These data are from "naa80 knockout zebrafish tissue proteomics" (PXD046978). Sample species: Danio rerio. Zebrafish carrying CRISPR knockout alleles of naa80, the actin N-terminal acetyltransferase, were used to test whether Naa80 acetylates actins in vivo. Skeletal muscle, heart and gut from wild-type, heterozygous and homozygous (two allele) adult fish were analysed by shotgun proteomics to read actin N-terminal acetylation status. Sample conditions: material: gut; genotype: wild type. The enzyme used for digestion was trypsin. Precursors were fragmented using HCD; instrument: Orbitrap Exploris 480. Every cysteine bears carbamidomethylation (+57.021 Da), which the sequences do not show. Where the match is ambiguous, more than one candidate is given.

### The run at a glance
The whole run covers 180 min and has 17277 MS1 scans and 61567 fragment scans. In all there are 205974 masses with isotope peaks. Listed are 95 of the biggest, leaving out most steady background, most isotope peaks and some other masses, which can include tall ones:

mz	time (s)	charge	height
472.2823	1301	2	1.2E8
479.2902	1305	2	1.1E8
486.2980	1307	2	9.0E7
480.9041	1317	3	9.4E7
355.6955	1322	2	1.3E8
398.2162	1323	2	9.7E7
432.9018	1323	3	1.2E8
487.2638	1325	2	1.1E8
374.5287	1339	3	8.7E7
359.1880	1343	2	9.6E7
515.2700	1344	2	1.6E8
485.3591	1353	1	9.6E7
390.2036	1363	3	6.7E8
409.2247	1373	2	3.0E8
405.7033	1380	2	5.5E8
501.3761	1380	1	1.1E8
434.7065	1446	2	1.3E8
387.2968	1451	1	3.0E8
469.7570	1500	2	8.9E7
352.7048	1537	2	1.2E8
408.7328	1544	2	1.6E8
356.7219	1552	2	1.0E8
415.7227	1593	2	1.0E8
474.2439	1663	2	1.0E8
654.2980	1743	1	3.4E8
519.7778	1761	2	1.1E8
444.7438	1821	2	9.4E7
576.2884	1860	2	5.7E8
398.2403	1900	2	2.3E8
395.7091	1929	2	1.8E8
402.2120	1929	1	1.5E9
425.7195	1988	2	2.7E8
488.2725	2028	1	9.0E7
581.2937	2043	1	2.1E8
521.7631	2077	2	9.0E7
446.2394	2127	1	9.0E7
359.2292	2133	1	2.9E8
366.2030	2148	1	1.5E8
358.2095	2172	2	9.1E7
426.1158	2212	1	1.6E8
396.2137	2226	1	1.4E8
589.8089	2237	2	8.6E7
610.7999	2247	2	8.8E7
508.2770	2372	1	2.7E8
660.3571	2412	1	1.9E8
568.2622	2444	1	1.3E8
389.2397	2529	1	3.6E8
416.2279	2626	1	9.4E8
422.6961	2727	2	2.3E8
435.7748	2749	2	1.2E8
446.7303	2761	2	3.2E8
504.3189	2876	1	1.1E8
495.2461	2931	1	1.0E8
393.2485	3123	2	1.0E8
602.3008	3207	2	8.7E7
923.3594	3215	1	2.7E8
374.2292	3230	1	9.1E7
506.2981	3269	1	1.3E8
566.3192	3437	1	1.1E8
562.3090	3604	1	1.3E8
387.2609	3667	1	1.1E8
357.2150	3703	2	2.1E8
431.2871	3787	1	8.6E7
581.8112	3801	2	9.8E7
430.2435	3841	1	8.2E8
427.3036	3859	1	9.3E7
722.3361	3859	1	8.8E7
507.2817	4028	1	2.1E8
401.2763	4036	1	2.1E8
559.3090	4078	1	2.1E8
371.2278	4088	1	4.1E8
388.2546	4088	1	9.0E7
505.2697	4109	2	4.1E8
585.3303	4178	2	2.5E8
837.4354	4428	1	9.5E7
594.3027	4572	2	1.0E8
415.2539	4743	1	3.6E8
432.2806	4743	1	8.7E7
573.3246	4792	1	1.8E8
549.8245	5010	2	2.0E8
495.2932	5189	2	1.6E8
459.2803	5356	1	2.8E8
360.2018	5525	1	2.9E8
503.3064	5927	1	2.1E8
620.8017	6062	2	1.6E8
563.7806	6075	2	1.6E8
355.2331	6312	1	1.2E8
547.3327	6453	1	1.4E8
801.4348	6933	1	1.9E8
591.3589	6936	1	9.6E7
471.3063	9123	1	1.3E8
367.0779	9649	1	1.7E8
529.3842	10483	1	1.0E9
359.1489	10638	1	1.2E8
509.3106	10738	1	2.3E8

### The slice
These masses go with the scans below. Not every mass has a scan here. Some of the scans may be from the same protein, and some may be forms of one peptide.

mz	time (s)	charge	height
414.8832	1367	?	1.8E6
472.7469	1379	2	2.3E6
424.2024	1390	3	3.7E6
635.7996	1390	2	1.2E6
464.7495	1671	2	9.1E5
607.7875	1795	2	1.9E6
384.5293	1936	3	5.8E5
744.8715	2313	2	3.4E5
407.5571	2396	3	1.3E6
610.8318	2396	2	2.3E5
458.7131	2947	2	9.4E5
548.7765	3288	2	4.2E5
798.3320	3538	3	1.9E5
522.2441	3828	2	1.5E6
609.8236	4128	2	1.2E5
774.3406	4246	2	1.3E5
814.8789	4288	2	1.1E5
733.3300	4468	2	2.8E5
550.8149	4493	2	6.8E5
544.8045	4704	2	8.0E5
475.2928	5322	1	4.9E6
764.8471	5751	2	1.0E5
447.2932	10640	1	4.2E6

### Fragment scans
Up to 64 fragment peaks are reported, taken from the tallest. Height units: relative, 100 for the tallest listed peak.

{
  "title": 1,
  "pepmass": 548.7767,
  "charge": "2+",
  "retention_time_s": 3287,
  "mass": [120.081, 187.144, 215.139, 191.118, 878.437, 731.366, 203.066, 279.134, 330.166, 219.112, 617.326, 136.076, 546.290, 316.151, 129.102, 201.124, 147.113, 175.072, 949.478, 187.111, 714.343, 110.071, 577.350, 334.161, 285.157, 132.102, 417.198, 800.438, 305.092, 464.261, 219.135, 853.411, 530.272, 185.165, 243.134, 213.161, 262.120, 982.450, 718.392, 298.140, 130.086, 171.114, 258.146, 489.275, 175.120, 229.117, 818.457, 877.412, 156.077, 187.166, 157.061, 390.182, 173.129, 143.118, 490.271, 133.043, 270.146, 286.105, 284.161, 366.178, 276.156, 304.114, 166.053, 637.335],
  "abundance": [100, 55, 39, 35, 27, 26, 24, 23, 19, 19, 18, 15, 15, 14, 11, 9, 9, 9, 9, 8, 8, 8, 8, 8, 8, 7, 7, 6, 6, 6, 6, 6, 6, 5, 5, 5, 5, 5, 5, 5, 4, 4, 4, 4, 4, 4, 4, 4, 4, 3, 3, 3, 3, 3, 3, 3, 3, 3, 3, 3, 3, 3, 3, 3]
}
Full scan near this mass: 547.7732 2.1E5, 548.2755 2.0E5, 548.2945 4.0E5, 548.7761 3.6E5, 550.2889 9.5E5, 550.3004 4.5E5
Peak identities:
120.081  Imm-F
191.118  a2
878.437  y8
731.366  y7
219.112  b2
617.326  y6
546.290  y5
129.102  y1-H2O
201.124  internal-VE-CO
147.113  y1
949.478  y9
714.343  y7-NH3
262.120  internal-FN
130.086  y1-NH3
258.146  y2-H2O
489.275  y4
229.117  internal-VE
366.178  b3
276.156  y2
Ranked matches:
1. FAFNAGNVEK (99%)
Source protein: 26S proteasome non-ATPase regulatory subunit 13 (psmd13, Q7ZU69)

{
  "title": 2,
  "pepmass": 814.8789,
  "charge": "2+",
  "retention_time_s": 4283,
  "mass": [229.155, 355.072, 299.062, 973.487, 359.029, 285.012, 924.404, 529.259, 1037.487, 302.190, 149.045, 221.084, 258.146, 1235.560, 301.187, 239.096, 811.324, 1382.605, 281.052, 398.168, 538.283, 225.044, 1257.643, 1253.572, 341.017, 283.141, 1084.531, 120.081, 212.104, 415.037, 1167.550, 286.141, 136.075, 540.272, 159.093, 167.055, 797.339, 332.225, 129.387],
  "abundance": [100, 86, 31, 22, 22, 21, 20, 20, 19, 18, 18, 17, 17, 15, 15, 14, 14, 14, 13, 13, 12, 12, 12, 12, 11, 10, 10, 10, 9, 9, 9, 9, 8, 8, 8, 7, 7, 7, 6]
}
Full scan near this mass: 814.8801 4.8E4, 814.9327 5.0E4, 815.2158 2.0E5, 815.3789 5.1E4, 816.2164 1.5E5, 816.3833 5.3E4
Peak identities:
229.155  y2
924.404  b8
1037.487  b9
1235.560  b11-H2O
811.324  b7
1382.605  b12-H2O
398.168  b4-H2O
1253.572  b11
1084.531  y9
Ranked matches:
1. ETGQEHELIESM[Oxidation]PL (90%)
Source protein: Eukaryotic peptide chain release factor subunit 1b isoform X1 (etf1b, A0AC58GIH1)

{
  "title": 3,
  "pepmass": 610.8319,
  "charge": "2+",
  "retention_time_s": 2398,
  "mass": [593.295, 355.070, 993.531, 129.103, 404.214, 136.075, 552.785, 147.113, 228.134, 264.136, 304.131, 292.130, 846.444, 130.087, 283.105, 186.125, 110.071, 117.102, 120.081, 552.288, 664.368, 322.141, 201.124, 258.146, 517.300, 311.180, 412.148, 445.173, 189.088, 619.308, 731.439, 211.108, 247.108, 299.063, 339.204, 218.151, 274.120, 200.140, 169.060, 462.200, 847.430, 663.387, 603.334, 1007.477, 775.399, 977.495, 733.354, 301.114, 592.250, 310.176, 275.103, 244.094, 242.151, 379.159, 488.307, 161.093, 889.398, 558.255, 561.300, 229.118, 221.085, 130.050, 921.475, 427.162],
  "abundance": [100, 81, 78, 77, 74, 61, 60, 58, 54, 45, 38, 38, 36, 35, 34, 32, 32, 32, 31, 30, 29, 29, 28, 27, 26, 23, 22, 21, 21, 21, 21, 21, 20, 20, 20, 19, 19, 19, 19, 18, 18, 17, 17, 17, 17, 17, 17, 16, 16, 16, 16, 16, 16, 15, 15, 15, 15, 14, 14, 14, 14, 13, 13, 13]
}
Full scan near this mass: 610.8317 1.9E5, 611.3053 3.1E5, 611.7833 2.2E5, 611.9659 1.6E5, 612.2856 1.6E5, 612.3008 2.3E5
Peak identities:
993.531  y8
129.103  y1-H2O
552.785  y9-NH3(2+)
147.113  y1
228.134  b2
846.444  b7
130.087  y1-NH3
120.081  Imm-F
552.288  y9-H2O(2+)
258.146  y2-H2O
731.439  y6
211.108  b2-NH3
200.140  a2
603.334  y5
733.354  b6
488.307  y4
561.300  y9(2+)
Ranked matches:
1. VQFDKDIVEK (99%)
Source protein: Signal transducer and activator of transcription (stat1a, O93598)

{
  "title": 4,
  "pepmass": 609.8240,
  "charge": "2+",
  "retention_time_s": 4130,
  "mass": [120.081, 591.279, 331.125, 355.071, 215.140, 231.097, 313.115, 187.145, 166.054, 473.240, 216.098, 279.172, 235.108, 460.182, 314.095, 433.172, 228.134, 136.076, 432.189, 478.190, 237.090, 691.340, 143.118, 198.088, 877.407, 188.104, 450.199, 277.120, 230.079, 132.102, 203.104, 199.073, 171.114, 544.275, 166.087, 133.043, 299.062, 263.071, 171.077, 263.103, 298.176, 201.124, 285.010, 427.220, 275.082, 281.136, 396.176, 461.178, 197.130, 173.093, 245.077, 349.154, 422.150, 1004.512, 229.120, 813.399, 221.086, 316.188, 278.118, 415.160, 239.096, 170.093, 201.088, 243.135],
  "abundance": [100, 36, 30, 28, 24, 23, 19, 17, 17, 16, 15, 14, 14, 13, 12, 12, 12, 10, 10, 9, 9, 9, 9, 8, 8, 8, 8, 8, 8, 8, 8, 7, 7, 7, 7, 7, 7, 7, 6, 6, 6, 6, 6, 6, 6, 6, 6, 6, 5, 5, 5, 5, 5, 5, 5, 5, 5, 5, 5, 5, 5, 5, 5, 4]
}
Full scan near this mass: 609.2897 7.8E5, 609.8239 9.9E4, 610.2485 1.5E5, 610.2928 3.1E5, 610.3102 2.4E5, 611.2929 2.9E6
Peak identities:
120.081  Imm-F
215.140  b2
187.145  a2
473.240  y4
691.340  y6
544.275  y5
197.130  b2-H2O
1004.512  y9
Ranked matches:
1. ITAEIFAPNDK (90%)
Source protein: Oxysterol-binding protein (osbpl9, A0JMN8)

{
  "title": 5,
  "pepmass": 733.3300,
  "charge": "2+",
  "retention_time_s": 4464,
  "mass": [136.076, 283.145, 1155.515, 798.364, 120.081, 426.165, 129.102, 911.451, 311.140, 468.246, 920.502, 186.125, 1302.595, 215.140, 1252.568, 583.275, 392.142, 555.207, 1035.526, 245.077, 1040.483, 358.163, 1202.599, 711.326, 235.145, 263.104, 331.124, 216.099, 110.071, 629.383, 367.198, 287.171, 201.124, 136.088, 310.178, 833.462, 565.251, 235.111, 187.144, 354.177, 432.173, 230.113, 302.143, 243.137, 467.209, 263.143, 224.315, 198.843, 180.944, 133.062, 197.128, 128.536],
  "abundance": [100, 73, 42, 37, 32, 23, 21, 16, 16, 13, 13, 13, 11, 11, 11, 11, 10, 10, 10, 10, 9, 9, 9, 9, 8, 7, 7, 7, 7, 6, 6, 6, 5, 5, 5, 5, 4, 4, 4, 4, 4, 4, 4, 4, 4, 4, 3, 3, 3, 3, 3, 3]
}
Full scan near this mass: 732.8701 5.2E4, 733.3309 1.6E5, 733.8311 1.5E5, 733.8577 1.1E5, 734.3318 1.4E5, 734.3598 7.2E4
Peak identities:
136.076  Imm-Y
283.145  a2
1155.515  y10
798.364  y7
120.081  Imm-F
426.165  b3
911.451  y8
311.140  b2
468.246  y4
186.125  internal-GK
1302.595  y11
215.140  internal-EI-CO
583.275  y5
392.142  internal-FDE
555.207  b4
245.077  internal-DE
1040.483  y9
358.163  internal-DEI
711.326  y6
263.104  internal-FD
331.124  internal-SQD
216.099  internal-SQ
367.198  y3
287.171  internal-TGK
201.124  internal-IS
310.178  y2
565.251  y5-H2O
432.173  internal-SQDT
243.137  internal-EI
Ranked matches:
1. YFDEISQDTGKY (99%)
Source protein: Eukaryotic peptide chain release factor subunit 1b isoform X1 (etf1b, A0AC58GIH1)

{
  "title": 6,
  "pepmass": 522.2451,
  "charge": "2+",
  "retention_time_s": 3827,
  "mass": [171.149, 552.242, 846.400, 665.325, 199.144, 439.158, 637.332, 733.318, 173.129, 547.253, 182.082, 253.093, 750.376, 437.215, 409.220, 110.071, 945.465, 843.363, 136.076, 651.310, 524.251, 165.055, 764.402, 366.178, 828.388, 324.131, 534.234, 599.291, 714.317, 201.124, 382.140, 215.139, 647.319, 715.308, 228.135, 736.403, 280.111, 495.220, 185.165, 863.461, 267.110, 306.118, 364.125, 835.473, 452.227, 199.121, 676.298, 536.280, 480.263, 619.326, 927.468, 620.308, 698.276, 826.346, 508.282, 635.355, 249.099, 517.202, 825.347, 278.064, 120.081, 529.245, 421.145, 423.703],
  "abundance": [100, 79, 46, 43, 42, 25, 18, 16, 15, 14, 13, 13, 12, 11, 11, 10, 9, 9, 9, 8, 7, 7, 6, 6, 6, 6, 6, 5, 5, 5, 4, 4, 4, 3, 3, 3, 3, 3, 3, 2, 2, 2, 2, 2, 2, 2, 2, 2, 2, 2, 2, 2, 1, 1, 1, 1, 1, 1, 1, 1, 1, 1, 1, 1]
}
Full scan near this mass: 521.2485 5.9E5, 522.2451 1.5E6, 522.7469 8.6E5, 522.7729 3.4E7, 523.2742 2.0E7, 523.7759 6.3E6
Peak identities:
173.129  a2
843.363  y6
136.076  Imm-Y
599.291  y4
714.317  y5
201.124  b2
452.227  y3
826.346  y6-NH3
825.347  y6-H2O
120.081  Imm-F
Ranked matches:
1. SLEDFYNR (65%)
2. another sequence or form (35%)
Source protein: 26S proteasome non-ATPase regulatory subunit 13 (psmd13, Q7ZU69), if the peptide is right

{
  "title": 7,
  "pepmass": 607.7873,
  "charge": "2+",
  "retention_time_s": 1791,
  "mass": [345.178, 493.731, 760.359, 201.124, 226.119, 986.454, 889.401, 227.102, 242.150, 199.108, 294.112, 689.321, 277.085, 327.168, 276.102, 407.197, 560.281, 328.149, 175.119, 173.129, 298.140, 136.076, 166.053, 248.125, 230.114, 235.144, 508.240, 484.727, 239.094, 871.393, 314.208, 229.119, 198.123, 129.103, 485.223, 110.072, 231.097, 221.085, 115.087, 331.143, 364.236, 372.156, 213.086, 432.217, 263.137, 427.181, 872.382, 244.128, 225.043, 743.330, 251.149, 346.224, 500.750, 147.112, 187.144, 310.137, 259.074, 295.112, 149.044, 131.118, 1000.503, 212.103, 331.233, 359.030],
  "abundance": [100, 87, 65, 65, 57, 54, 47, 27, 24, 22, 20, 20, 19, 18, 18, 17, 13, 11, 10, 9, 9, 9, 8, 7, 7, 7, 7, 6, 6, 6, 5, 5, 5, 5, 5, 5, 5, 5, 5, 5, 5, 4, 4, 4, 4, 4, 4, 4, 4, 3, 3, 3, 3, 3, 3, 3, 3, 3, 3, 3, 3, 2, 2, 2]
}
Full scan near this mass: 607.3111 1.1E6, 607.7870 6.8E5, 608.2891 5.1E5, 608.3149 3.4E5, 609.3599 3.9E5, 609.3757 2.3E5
Peak identities:
493.731  y8(2+)
760.359  y6
201.124  a2
986.454  y8
889.401  y7
227.102  internal-PE
199.108  internal-PE-CO
689.321  y5
560.281  y4
175.119  y1
298.140  internal-PEA
508.240  b5-H2O
484.727  y8-H2O(2+)
871.393  y7-H2O
229.119  b2
485.223  y8-NH3(2+)
432.217  y3
427.181  internal-PEAE
872.382  y7-NH3
743.330  y6-NH3
Ranked matches:
1. DLPEAEQQER (99%)
Source protein: 26S proteasome non-ATPase regulatory subunit 13 (psmd13, Q7ZU69)

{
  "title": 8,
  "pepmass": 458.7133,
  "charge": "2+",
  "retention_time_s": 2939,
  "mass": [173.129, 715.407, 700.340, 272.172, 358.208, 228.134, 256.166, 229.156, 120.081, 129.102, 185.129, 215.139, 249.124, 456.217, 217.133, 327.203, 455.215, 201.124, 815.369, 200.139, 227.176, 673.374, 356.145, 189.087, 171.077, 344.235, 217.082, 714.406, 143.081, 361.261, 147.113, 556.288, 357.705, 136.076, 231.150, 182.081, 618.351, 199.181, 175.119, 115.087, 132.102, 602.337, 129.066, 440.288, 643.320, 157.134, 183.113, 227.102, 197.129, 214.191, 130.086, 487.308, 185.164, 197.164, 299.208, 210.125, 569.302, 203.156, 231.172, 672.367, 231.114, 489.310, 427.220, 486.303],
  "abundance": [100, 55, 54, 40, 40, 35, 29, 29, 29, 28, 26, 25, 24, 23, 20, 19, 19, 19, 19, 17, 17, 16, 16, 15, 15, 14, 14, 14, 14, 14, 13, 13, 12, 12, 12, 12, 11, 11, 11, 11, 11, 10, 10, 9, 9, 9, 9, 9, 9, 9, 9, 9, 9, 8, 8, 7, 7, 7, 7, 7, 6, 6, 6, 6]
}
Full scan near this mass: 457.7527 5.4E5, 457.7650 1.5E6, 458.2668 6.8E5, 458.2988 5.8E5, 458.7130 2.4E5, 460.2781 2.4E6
Peak identities:
700.340  y6
120.081  Imm-F
815.369  y7
189.087  a2
217.082  b2
556.288  y4
175.119  y1
643.320  y5
Ranked matches:
1. TDGSSFFR (90%)
Source protein: Transmembrane protein 254 (tmem254, A0AB32U5S7)

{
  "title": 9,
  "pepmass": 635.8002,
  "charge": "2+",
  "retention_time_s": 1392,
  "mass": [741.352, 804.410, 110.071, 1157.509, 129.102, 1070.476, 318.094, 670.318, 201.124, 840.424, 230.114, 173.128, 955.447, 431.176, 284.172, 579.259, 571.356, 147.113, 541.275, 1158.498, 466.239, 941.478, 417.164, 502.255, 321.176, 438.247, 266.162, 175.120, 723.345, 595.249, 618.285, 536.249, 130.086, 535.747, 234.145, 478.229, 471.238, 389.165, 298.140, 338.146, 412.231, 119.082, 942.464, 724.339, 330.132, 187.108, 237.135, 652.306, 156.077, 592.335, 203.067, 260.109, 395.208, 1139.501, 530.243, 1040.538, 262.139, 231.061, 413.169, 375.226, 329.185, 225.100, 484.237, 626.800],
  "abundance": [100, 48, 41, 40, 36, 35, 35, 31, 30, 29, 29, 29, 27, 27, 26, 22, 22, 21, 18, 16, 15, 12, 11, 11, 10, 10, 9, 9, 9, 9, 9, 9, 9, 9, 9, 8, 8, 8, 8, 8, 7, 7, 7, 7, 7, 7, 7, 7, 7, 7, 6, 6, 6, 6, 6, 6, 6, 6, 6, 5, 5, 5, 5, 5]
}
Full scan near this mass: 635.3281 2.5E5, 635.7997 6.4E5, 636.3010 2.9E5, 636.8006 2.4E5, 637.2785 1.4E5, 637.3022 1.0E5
Peak identities:
741.352  y6
110.071  Imm-H
1157.509  y10
129.102  y1-H2O
1070.476  y9
318.094  internal-SDD
670.318  y5
201.124  b2
840.424  y7
173.128  a2
955.447  y8
431.176  b4
284.172  y2
579.259  y10(2+)
147.113  y1
541.275  y4
417.164  internal-SDDV
502.255  a5
266.162  y2-H2O
723.345  y6-H2O
536.249  y9(2+)+i
130.086  y1-NH3
535.747  y9(2+)
478.229  y8(2+)
298.140  b3-H2O
412.231  y3
330.132  internal-DDV
652.306  y5-H2O
203.067  internal-SD
395.208  y3-NH3
1139.501  y10-H2O
530.243  b5
231.061  internal-DD
413.169  b4-H2O
626.800  parent-H2O(2+)
Ranked matches:
1. LSDDVAEEQHK (99%)
Source protein: NAD(P)H dehydrogenase [quinone] 1 (nqo1, A0A2R8PW65)

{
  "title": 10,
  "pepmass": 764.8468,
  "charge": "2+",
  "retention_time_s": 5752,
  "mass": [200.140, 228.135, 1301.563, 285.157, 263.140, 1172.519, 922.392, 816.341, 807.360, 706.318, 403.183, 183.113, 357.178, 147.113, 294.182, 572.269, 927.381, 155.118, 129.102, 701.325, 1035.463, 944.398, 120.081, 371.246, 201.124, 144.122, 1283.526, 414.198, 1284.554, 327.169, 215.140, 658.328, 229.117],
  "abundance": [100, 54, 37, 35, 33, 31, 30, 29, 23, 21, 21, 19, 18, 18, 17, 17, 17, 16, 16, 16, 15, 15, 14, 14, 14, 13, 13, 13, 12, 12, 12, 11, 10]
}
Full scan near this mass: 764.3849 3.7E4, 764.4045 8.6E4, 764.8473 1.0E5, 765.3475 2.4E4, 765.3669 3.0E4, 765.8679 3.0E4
Peak identities:
200.140  a2
228.135  b2
1301.563  y10
1172.519  y9
816.341  y6
357.178  b3
147.113  y1
294.182  y2
572.269  y4
927.381  y7-NH3
129.102  y1-H2O
701.325  y5
944.398  y7
120.081  Imm-F
201.124  internal-DL-CO
1283.526  y10-H2O
229.117  internal-DL
Ranked matches:
1. NLEDLQDEYDFK (99%)
Source protein: Signal transducer and activator of transcription (stat1a, O93598)

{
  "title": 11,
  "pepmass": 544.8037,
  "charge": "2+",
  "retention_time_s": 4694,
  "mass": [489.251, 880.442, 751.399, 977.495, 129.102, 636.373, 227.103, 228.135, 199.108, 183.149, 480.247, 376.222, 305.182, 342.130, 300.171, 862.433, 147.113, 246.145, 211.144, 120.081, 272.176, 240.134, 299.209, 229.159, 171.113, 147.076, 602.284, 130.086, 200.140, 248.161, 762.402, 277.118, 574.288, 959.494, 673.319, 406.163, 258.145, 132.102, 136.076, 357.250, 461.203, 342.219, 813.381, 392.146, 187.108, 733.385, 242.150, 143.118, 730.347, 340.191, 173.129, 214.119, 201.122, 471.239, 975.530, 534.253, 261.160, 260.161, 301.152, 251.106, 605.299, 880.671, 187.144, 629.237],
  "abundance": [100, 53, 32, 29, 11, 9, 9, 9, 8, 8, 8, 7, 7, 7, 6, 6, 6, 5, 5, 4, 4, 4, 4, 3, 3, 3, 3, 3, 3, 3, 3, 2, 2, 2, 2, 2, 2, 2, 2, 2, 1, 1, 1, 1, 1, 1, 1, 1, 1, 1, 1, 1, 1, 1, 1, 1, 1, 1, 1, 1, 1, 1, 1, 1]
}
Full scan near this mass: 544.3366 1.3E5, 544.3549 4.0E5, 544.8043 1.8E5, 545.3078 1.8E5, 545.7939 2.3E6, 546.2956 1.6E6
Peak identities:
228.135  b3
211.144  y2-H2O
120.081  Imm-F
171.113  b2
200.140  a3
762.402  y6
132.102  y1
357.250  y3
143.118  a2
Ranked matches:
1. LGGVFEEKPL (85%)
2. another sequence or form (15%)
Source protein: NAD(P)H dehydrogenase [quinone] 1 (nqo1, A0A2R8PW65)

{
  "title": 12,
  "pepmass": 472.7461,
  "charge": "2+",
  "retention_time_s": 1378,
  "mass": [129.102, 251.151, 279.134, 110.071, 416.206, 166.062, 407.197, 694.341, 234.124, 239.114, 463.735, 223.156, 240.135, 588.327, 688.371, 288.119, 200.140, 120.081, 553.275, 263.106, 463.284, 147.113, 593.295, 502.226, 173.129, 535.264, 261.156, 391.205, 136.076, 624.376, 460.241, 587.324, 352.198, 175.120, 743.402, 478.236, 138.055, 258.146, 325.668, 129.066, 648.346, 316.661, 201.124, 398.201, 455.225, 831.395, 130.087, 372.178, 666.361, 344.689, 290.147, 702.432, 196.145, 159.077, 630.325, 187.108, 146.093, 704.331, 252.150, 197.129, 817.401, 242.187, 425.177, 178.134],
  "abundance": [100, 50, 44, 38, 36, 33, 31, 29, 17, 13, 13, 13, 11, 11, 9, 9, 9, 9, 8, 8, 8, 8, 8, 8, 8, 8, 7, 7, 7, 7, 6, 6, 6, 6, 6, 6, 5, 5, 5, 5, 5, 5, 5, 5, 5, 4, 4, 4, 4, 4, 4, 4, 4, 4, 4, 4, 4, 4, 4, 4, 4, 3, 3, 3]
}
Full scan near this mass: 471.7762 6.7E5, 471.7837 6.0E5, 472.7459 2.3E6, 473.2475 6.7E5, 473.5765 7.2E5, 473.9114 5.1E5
Peak identities:
251.151  b2
279.134  y2
110.071  Imm-H
416.206  y7(2+)
407.197  y7-H2O(2+)
694.341  y6
239.114  internal-HT
223.156  a2
240.135  internal-EK-H2O
288.119  internal-TGE
593.295  y5
136.076  Imm-Y
352.198  b3
258.146  internal-EK
648.346  b6-H2O
831.395  y7
666.361  b6
159.077  internal-TG
425.177  internal-HTGE
Ranked matches:
1. IHTGEKPY (85%)
2. another sequence or form (15%)
Source protein: LOW QUALITY PROTEIN: uncharacterized protein (LOC100148332, A0A8M6Z3I5) (or a close relative)

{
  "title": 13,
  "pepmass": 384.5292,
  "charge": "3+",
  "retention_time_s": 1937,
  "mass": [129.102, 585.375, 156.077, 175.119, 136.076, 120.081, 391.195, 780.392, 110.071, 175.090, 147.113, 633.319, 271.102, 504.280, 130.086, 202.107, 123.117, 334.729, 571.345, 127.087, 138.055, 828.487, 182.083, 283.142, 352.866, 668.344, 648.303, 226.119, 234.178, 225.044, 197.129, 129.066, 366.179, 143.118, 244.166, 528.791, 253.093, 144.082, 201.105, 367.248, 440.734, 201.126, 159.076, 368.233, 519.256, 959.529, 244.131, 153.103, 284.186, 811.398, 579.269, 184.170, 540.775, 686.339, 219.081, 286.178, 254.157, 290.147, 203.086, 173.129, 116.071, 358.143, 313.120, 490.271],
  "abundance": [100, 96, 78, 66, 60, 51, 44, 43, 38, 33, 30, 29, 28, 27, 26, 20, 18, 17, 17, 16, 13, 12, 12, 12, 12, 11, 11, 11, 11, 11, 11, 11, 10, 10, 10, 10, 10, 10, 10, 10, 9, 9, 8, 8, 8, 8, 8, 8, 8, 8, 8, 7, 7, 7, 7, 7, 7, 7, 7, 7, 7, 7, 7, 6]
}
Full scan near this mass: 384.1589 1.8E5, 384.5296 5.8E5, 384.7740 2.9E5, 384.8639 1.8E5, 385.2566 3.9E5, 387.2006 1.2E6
Peak identities:
175.119  y1
120.081  Imm-F
391.195  y3
780.392  y6
633.319  y5
504.280  y4
648.303  b6
129.066  b2
519.256  b5
244.131  y4-NH3(2+)
540.775  y9(2+)
290.147  y2
Ranked matches:
1. AGDKFEITDR (99%)
Source protein: Tyrosine-protein kinase (ptk6b, Q08BY6)

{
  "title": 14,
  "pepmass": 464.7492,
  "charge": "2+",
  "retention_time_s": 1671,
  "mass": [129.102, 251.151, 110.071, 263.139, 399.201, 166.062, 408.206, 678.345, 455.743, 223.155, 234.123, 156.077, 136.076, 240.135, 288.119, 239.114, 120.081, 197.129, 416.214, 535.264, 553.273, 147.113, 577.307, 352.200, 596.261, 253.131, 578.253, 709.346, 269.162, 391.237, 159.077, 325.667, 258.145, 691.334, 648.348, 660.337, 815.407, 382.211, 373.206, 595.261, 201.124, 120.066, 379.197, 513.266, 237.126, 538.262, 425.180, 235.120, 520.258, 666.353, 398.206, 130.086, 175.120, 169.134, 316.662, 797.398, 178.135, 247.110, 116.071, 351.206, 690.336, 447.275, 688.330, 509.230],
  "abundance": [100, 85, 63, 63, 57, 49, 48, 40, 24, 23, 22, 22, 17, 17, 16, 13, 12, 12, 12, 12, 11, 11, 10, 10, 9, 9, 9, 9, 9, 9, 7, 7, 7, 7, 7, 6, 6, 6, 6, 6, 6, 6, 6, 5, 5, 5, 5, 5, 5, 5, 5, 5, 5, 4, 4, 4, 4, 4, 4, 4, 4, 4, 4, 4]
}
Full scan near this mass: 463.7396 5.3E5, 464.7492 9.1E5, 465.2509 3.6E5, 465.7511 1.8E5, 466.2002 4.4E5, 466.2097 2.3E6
Peak identities:
251.151  b2
110.071  Imm-H
263.139  y2
399.201  y7-H2O(2+)
408.206  y7(2+)
678.345  y6
455.743  parent-H2O(2+)
223.155  a2
240.135  internal-EK-H2O
288.119  internal-TGE
239.114  internal-HT
120.081  Imm-F
416.214  internal-TGEK
352.200  b3
391.237  y3
159.077  internal-TG
258.145  internal-EK
648.348  b6-H2O
660.337  y6-H2O
815.407  y7
382.211  b7(2+)
373.206  b7-H2O(2+)
538.262  b5
425.180  internal-HTGE
520.258  b5-H2O
666.353  b6
797.398  y7-H2O
Ranked matches:
1. IHTGEKPF (50%)
2. LHTGEKPF (50%)
Source protein: LOW QUALITY PROTEIN: uncharacterized protein (LOC100148332, A0A8M6Z3I5) (or a close relative)

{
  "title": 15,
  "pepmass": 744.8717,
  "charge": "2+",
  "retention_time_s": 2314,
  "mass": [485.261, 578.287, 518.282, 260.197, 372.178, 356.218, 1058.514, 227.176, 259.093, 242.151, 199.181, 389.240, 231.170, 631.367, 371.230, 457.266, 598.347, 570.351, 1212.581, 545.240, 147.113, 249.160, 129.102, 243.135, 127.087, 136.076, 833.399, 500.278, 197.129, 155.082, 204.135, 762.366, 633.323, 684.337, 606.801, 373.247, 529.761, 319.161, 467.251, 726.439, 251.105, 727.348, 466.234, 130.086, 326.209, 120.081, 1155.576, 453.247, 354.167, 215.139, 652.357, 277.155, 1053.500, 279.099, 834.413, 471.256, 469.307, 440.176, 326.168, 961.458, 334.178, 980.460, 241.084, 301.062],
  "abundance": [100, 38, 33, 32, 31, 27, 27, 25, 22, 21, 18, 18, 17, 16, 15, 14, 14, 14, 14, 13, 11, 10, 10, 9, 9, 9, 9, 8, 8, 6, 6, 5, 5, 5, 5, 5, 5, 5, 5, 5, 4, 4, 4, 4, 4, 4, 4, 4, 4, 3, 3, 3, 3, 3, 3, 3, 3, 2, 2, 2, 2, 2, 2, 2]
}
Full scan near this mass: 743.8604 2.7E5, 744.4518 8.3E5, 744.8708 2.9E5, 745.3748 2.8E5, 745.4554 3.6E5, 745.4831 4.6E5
Peak identities:
578.287  y11(2+)
1058.514  y10
1212.581  y12
147.113  y1
249.160  a2
129.102  y1-H2O
136.076  Imm-Y
833.399  y8
762.366  y7
633.323  y6
606.801  y12(2+)
529.761  y10(2+)
130.086  y1-NH3
1155.576  y11
277.155  b2
961.458  y9
334.178  b3
Ranked matches:
1. IYGPPQAEGENSVK (99%)
Source protein: Tyrosine-protein kinase (ptk6b, Q08BY6)

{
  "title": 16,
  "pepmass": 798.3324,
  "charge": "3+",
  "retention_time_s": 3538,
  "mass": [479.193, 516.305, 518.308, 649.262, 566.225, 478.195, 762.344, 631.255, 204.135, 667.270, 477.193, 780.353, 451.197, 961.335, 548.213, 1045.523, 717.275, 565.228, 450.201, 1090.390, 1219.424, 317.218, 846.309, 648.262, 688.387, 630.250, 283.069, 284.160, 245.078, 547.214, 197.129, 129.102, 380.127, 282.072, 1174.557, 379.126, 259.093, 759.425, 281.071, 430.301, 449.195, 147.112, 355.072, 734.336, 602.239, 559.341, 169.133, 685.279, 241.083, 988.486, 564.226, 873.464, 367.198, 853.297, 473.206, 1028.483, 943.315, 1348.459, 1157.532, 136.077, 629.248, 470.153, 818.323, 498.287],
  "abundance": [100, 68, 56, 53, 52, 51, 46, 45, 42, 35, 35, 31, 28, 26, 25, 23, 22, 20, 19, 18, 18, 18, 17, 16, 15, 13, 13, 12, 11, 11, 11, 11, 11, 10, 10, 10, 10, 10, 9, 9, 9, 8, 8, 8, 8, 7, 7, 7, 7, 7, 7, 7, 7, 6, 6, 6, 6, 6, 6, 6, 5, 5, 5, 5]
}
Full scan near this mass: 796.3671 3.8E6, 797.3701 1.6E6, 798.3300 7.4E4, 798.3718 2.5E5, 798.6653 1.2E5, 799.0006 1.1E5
Peak identities:
204.135  y2
961.335  b8
1045.523  y10
717.275  b6
1090.390  b9
1219.424  b10
317.218  y3
846.309  b7
688.387  y6
129.102  y1-H2O
1174.557  y11
759.425  y7
430.301  y4
147.112  y1
602.239  b5
559.341  y5
988.486  y9
873.464  y8
853.297  b15(2+)
473.206  b4
1028.483  y10-NH3
943.315  b8-H2O
1348.459  b11
1157.532  y11-NH3
Ranked matches:
1. KNDDEDEDEEEGDNAEELLGK (99%)
Source protein: FACT complex subunit (supt16h, A5A4L9)

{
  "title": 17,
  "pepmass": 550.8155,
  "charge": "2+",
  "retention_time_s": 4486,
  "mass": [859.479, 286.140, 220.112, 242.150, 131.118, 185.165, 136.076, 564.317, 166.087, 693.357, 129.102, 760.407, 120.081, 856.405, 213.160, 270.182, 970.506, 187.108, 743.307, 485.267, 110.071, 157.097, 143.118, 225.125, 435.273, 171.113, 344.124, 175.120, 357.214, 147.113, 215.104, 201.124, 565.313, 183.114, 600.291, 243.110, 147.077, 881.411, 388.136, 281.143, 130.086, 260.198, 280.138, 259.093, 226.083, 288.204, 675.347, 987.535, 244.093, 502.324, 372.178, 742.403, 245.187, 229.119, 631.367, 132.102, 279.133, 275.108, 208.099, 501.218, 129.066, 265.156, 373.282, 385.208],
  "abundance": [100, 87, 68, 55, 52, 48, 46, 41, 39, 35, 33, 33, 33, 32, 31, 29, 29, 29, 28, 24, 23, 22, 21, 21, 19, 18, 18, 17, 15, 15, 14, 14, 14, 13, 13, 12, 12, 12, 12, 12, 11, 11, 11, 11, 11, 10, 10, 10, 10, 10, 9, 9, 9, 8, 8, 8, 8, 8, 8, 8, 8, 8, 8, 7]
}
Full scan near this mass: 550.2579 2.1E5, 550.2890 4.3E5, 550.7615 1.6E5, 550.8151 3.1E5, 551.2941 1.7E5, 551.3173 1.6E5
Peak identities:
859.479  y7
242.150  b2
129.102  y1-H2O
760.407  y6
970.506  y8-NH3
485.267  y8-H2O(2+)
225.125  b2-NH3
147.113  y1
388.136  internal-EEE
130.086  y1-NH3
260.198  y2
987.535  y8
502.324  y4
372.178  internal-EEL
742.403  y6-H2O
631.367  y5
501.218  internal-EEEL
373.282  y3
Ranked matches:
1. LQVEEELLK (99%)
Source protein: FACT complex subunit (supt16h, A5A4L9)

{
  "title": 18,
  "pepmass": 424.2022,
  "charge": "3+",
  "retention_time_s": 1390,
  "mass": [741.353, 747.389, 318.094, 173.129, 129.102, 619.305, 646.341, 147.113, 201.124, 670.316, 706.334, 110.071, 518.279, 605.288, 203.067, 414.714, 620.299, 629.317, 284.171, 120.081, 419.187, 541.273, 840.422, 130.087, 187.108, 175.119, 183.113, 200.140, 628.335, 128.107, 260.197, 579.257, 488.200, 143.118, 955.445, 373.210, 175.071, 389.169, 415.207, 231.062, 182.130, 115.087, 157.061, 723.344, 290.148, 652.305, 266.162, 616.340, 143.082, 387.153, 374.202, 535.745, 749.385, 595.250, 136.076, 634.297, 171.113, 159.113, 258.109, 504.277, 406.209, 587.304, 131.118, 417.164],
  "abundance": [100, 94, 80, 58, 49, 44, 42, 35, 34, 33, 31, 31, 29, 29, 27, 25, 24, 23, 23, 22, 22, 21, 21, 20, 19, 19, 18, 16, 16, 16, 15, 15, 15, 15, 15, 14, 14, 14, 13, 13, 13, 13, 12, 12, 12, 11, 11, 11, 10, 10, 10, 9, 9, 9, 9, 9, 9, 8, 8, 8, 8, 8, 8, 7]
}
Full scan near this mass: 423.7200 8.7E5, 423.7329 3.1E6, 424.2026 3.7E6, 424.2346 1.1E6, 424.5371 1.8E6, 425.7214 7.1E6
The same neutral mass as scan 9, in a different charge state and at about the same time. Shared peaks include that scan's y2, y4, y5, y6, y7, y8, y9(2+) and y10(2+).
Peak identities:
741.353  y6
318.094  internal-SDD
173.129  a2
129.102  y1-H2O
147.113  y1
201.124  b2
670.316  y5
110.071  Imm-H
284.171  y2
541.273  y4
840.422  y7
130.087  y1-NH3
183.113  b2-H2O
579.257  y10(2+)
955.445  y8
723.344  y6-H2O
652.305  y5-H2O
266.162  y2-H2O
387.153  internal-EEQ
535.745  y9(2+)
417.164  internal-SDDV
Ranked matches:
1. LSDDVAEEQHK (99%)
Source protein: NAD(P)H dehydrogenase [quinone] 1 (nqo1, A0A2R8PW65)

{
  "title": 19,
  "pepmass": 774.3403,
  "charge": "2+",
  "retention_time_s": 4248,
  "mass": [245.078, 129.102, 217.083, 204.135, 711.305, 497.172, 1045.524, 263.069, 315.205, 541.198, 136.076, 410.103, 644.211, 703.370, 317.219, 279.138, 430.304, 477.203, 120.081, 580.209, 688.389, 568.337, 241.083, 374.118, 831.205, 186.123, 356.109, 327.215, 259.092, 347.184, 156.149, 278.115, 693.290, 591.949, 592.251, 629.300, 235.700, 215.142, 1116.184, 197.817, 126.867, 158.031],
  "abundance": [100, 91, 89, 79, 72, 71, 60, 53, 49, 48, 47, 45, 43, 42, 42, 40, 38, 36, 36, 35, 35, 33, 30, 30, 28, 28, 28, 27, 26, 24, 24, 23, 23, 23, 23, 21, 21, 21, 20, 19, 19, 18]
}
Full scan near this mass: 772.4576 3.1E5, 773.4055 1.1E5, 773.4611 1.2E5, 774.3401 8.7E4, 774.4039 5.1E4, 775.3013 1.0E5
Against scan 16, this peptide measures about 845.31 Da lighter. Shared peaks include scan 16's y2, y3, y4, y6 and y10. Shifted by that mass: scan 16's b9 to 245.078 (b2 here), b10 to 374.118 (b3 here).
Peak identities:
245.078  b2
129.102  y1-H2O
217.083  a2
204.135  y2
1045.524  y10
317.219  y3
430.304  y4
688.389  y6
374.118  b3
186.123  y2-H2O
356.109  b3-H2O
Ranked matches:
1. DEEEGDNAEELLGK (99%)
Source protein: FACT complex subunit (supt16h, A5A4L9)

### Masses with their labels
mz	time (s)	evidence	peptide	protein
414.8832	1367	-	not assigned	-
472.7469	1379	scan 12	IHTGEKPY	LOW QUALITY PROTEIN: uncharacterized protein (A0A8M6Z3I5) (or a close relative)
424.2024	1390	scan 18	LSDDVAEEQHK	nqo1
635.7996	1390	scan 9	LSDDVAEEQHK	nqo1
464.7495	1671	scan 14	IHTGEKPF (I or L uncertain)	LOW QUALITY PROTEIN: uncharacterized protein (A0A8M6Z3I5) (or a close relative)
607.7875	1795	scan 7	DLPEAEQQER	psmd13
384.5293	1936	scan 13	AGDKFEITDR	ptk6b
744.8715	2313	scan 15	IYGPPQAEGENSVK	ptk6b
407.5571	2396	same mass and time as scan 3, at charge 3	VQFDKDIVEK	stat1a
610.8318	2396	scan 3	VQFDKDIVEK	stat1a
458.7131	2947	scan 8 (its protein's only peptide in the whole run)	TDGSSFFR	tmem254 (rests on one peptide)
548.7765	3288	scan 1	FAFNAGNVEK	psmd13
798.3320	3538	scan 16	KNDDEDEDEEEGDNAEELLGK	supt16h
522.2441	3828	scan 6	SLEDFYNR (uncertain)	psmd13, if the peptide is right
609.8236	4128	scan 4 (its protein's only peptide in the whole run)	ITAEIFAPNDK	osbpl9 (rests on one peptide)
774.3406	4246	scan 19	DEEEGDNAEELLGK	supt16h
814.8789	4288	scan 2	ETGQEHELIESM[Oxidation]PL	etf1b
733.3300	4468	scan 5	YFDEISQDTGKY	etf1b
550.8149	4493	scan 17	LQVEEELLK	supt16h
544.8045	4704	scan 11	LGGVFEEKPL	nqo1
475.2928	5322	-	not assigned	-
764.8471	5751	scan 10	NLEDLQDEYDFK	stat1a
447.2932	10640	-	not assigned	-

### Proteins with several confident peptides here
- Scans 1 and 7: 2 peptides of 26S proteasome non-ATPase regulatory subunit 13 (psmd13, Q7ZU69). These scans cover residues 189-198 and 240-249 of its 378 residues. Scan 6 may belong here too.
- Scans 2 and 5: 2 peptides of Eukaryotic peptide chain release factor subunit 1b isoform X1 (etf1b, A0AC58GIH1). These scans cover residues 290-301 and 366-379 of its 442 residues.
- Scans 3 and 10: 2 peptides of Signal transducer and activator of transcription (stat1a, O93598). These scans cover residues 163-174 and 363-372 of its 749 residues.
- Scans 9, 11 and 18: 2 peptides of NAD(P)H dehydrogenase [quinone] 1 (nqo1, A0A2R8PW65). These scans cover residues 81-91 and 226-235 of its 289 residues.
- Scans 12 and 14: 2 peptides of LOW QUALITY PROTEIN: uncharacterized protein (LOC100148332, A0A8M6Z3I5). These scans cover residues 118-125 and 716-723 of its 1499 residues. Each could also come from a close relative.
- Scans 13 and 15: 2 peptides of Tyrosine-protein kinase (ptk6b, Q08BY6). These scans cover residues 19-32 and 89-98 of its 511 residues.
- Scans 16, 17 and 19: 3 peptides of FACT complex subunit (supt16h, A5A4L9). These scans cover residues 306-314 and 433-453 of its 1033 residues.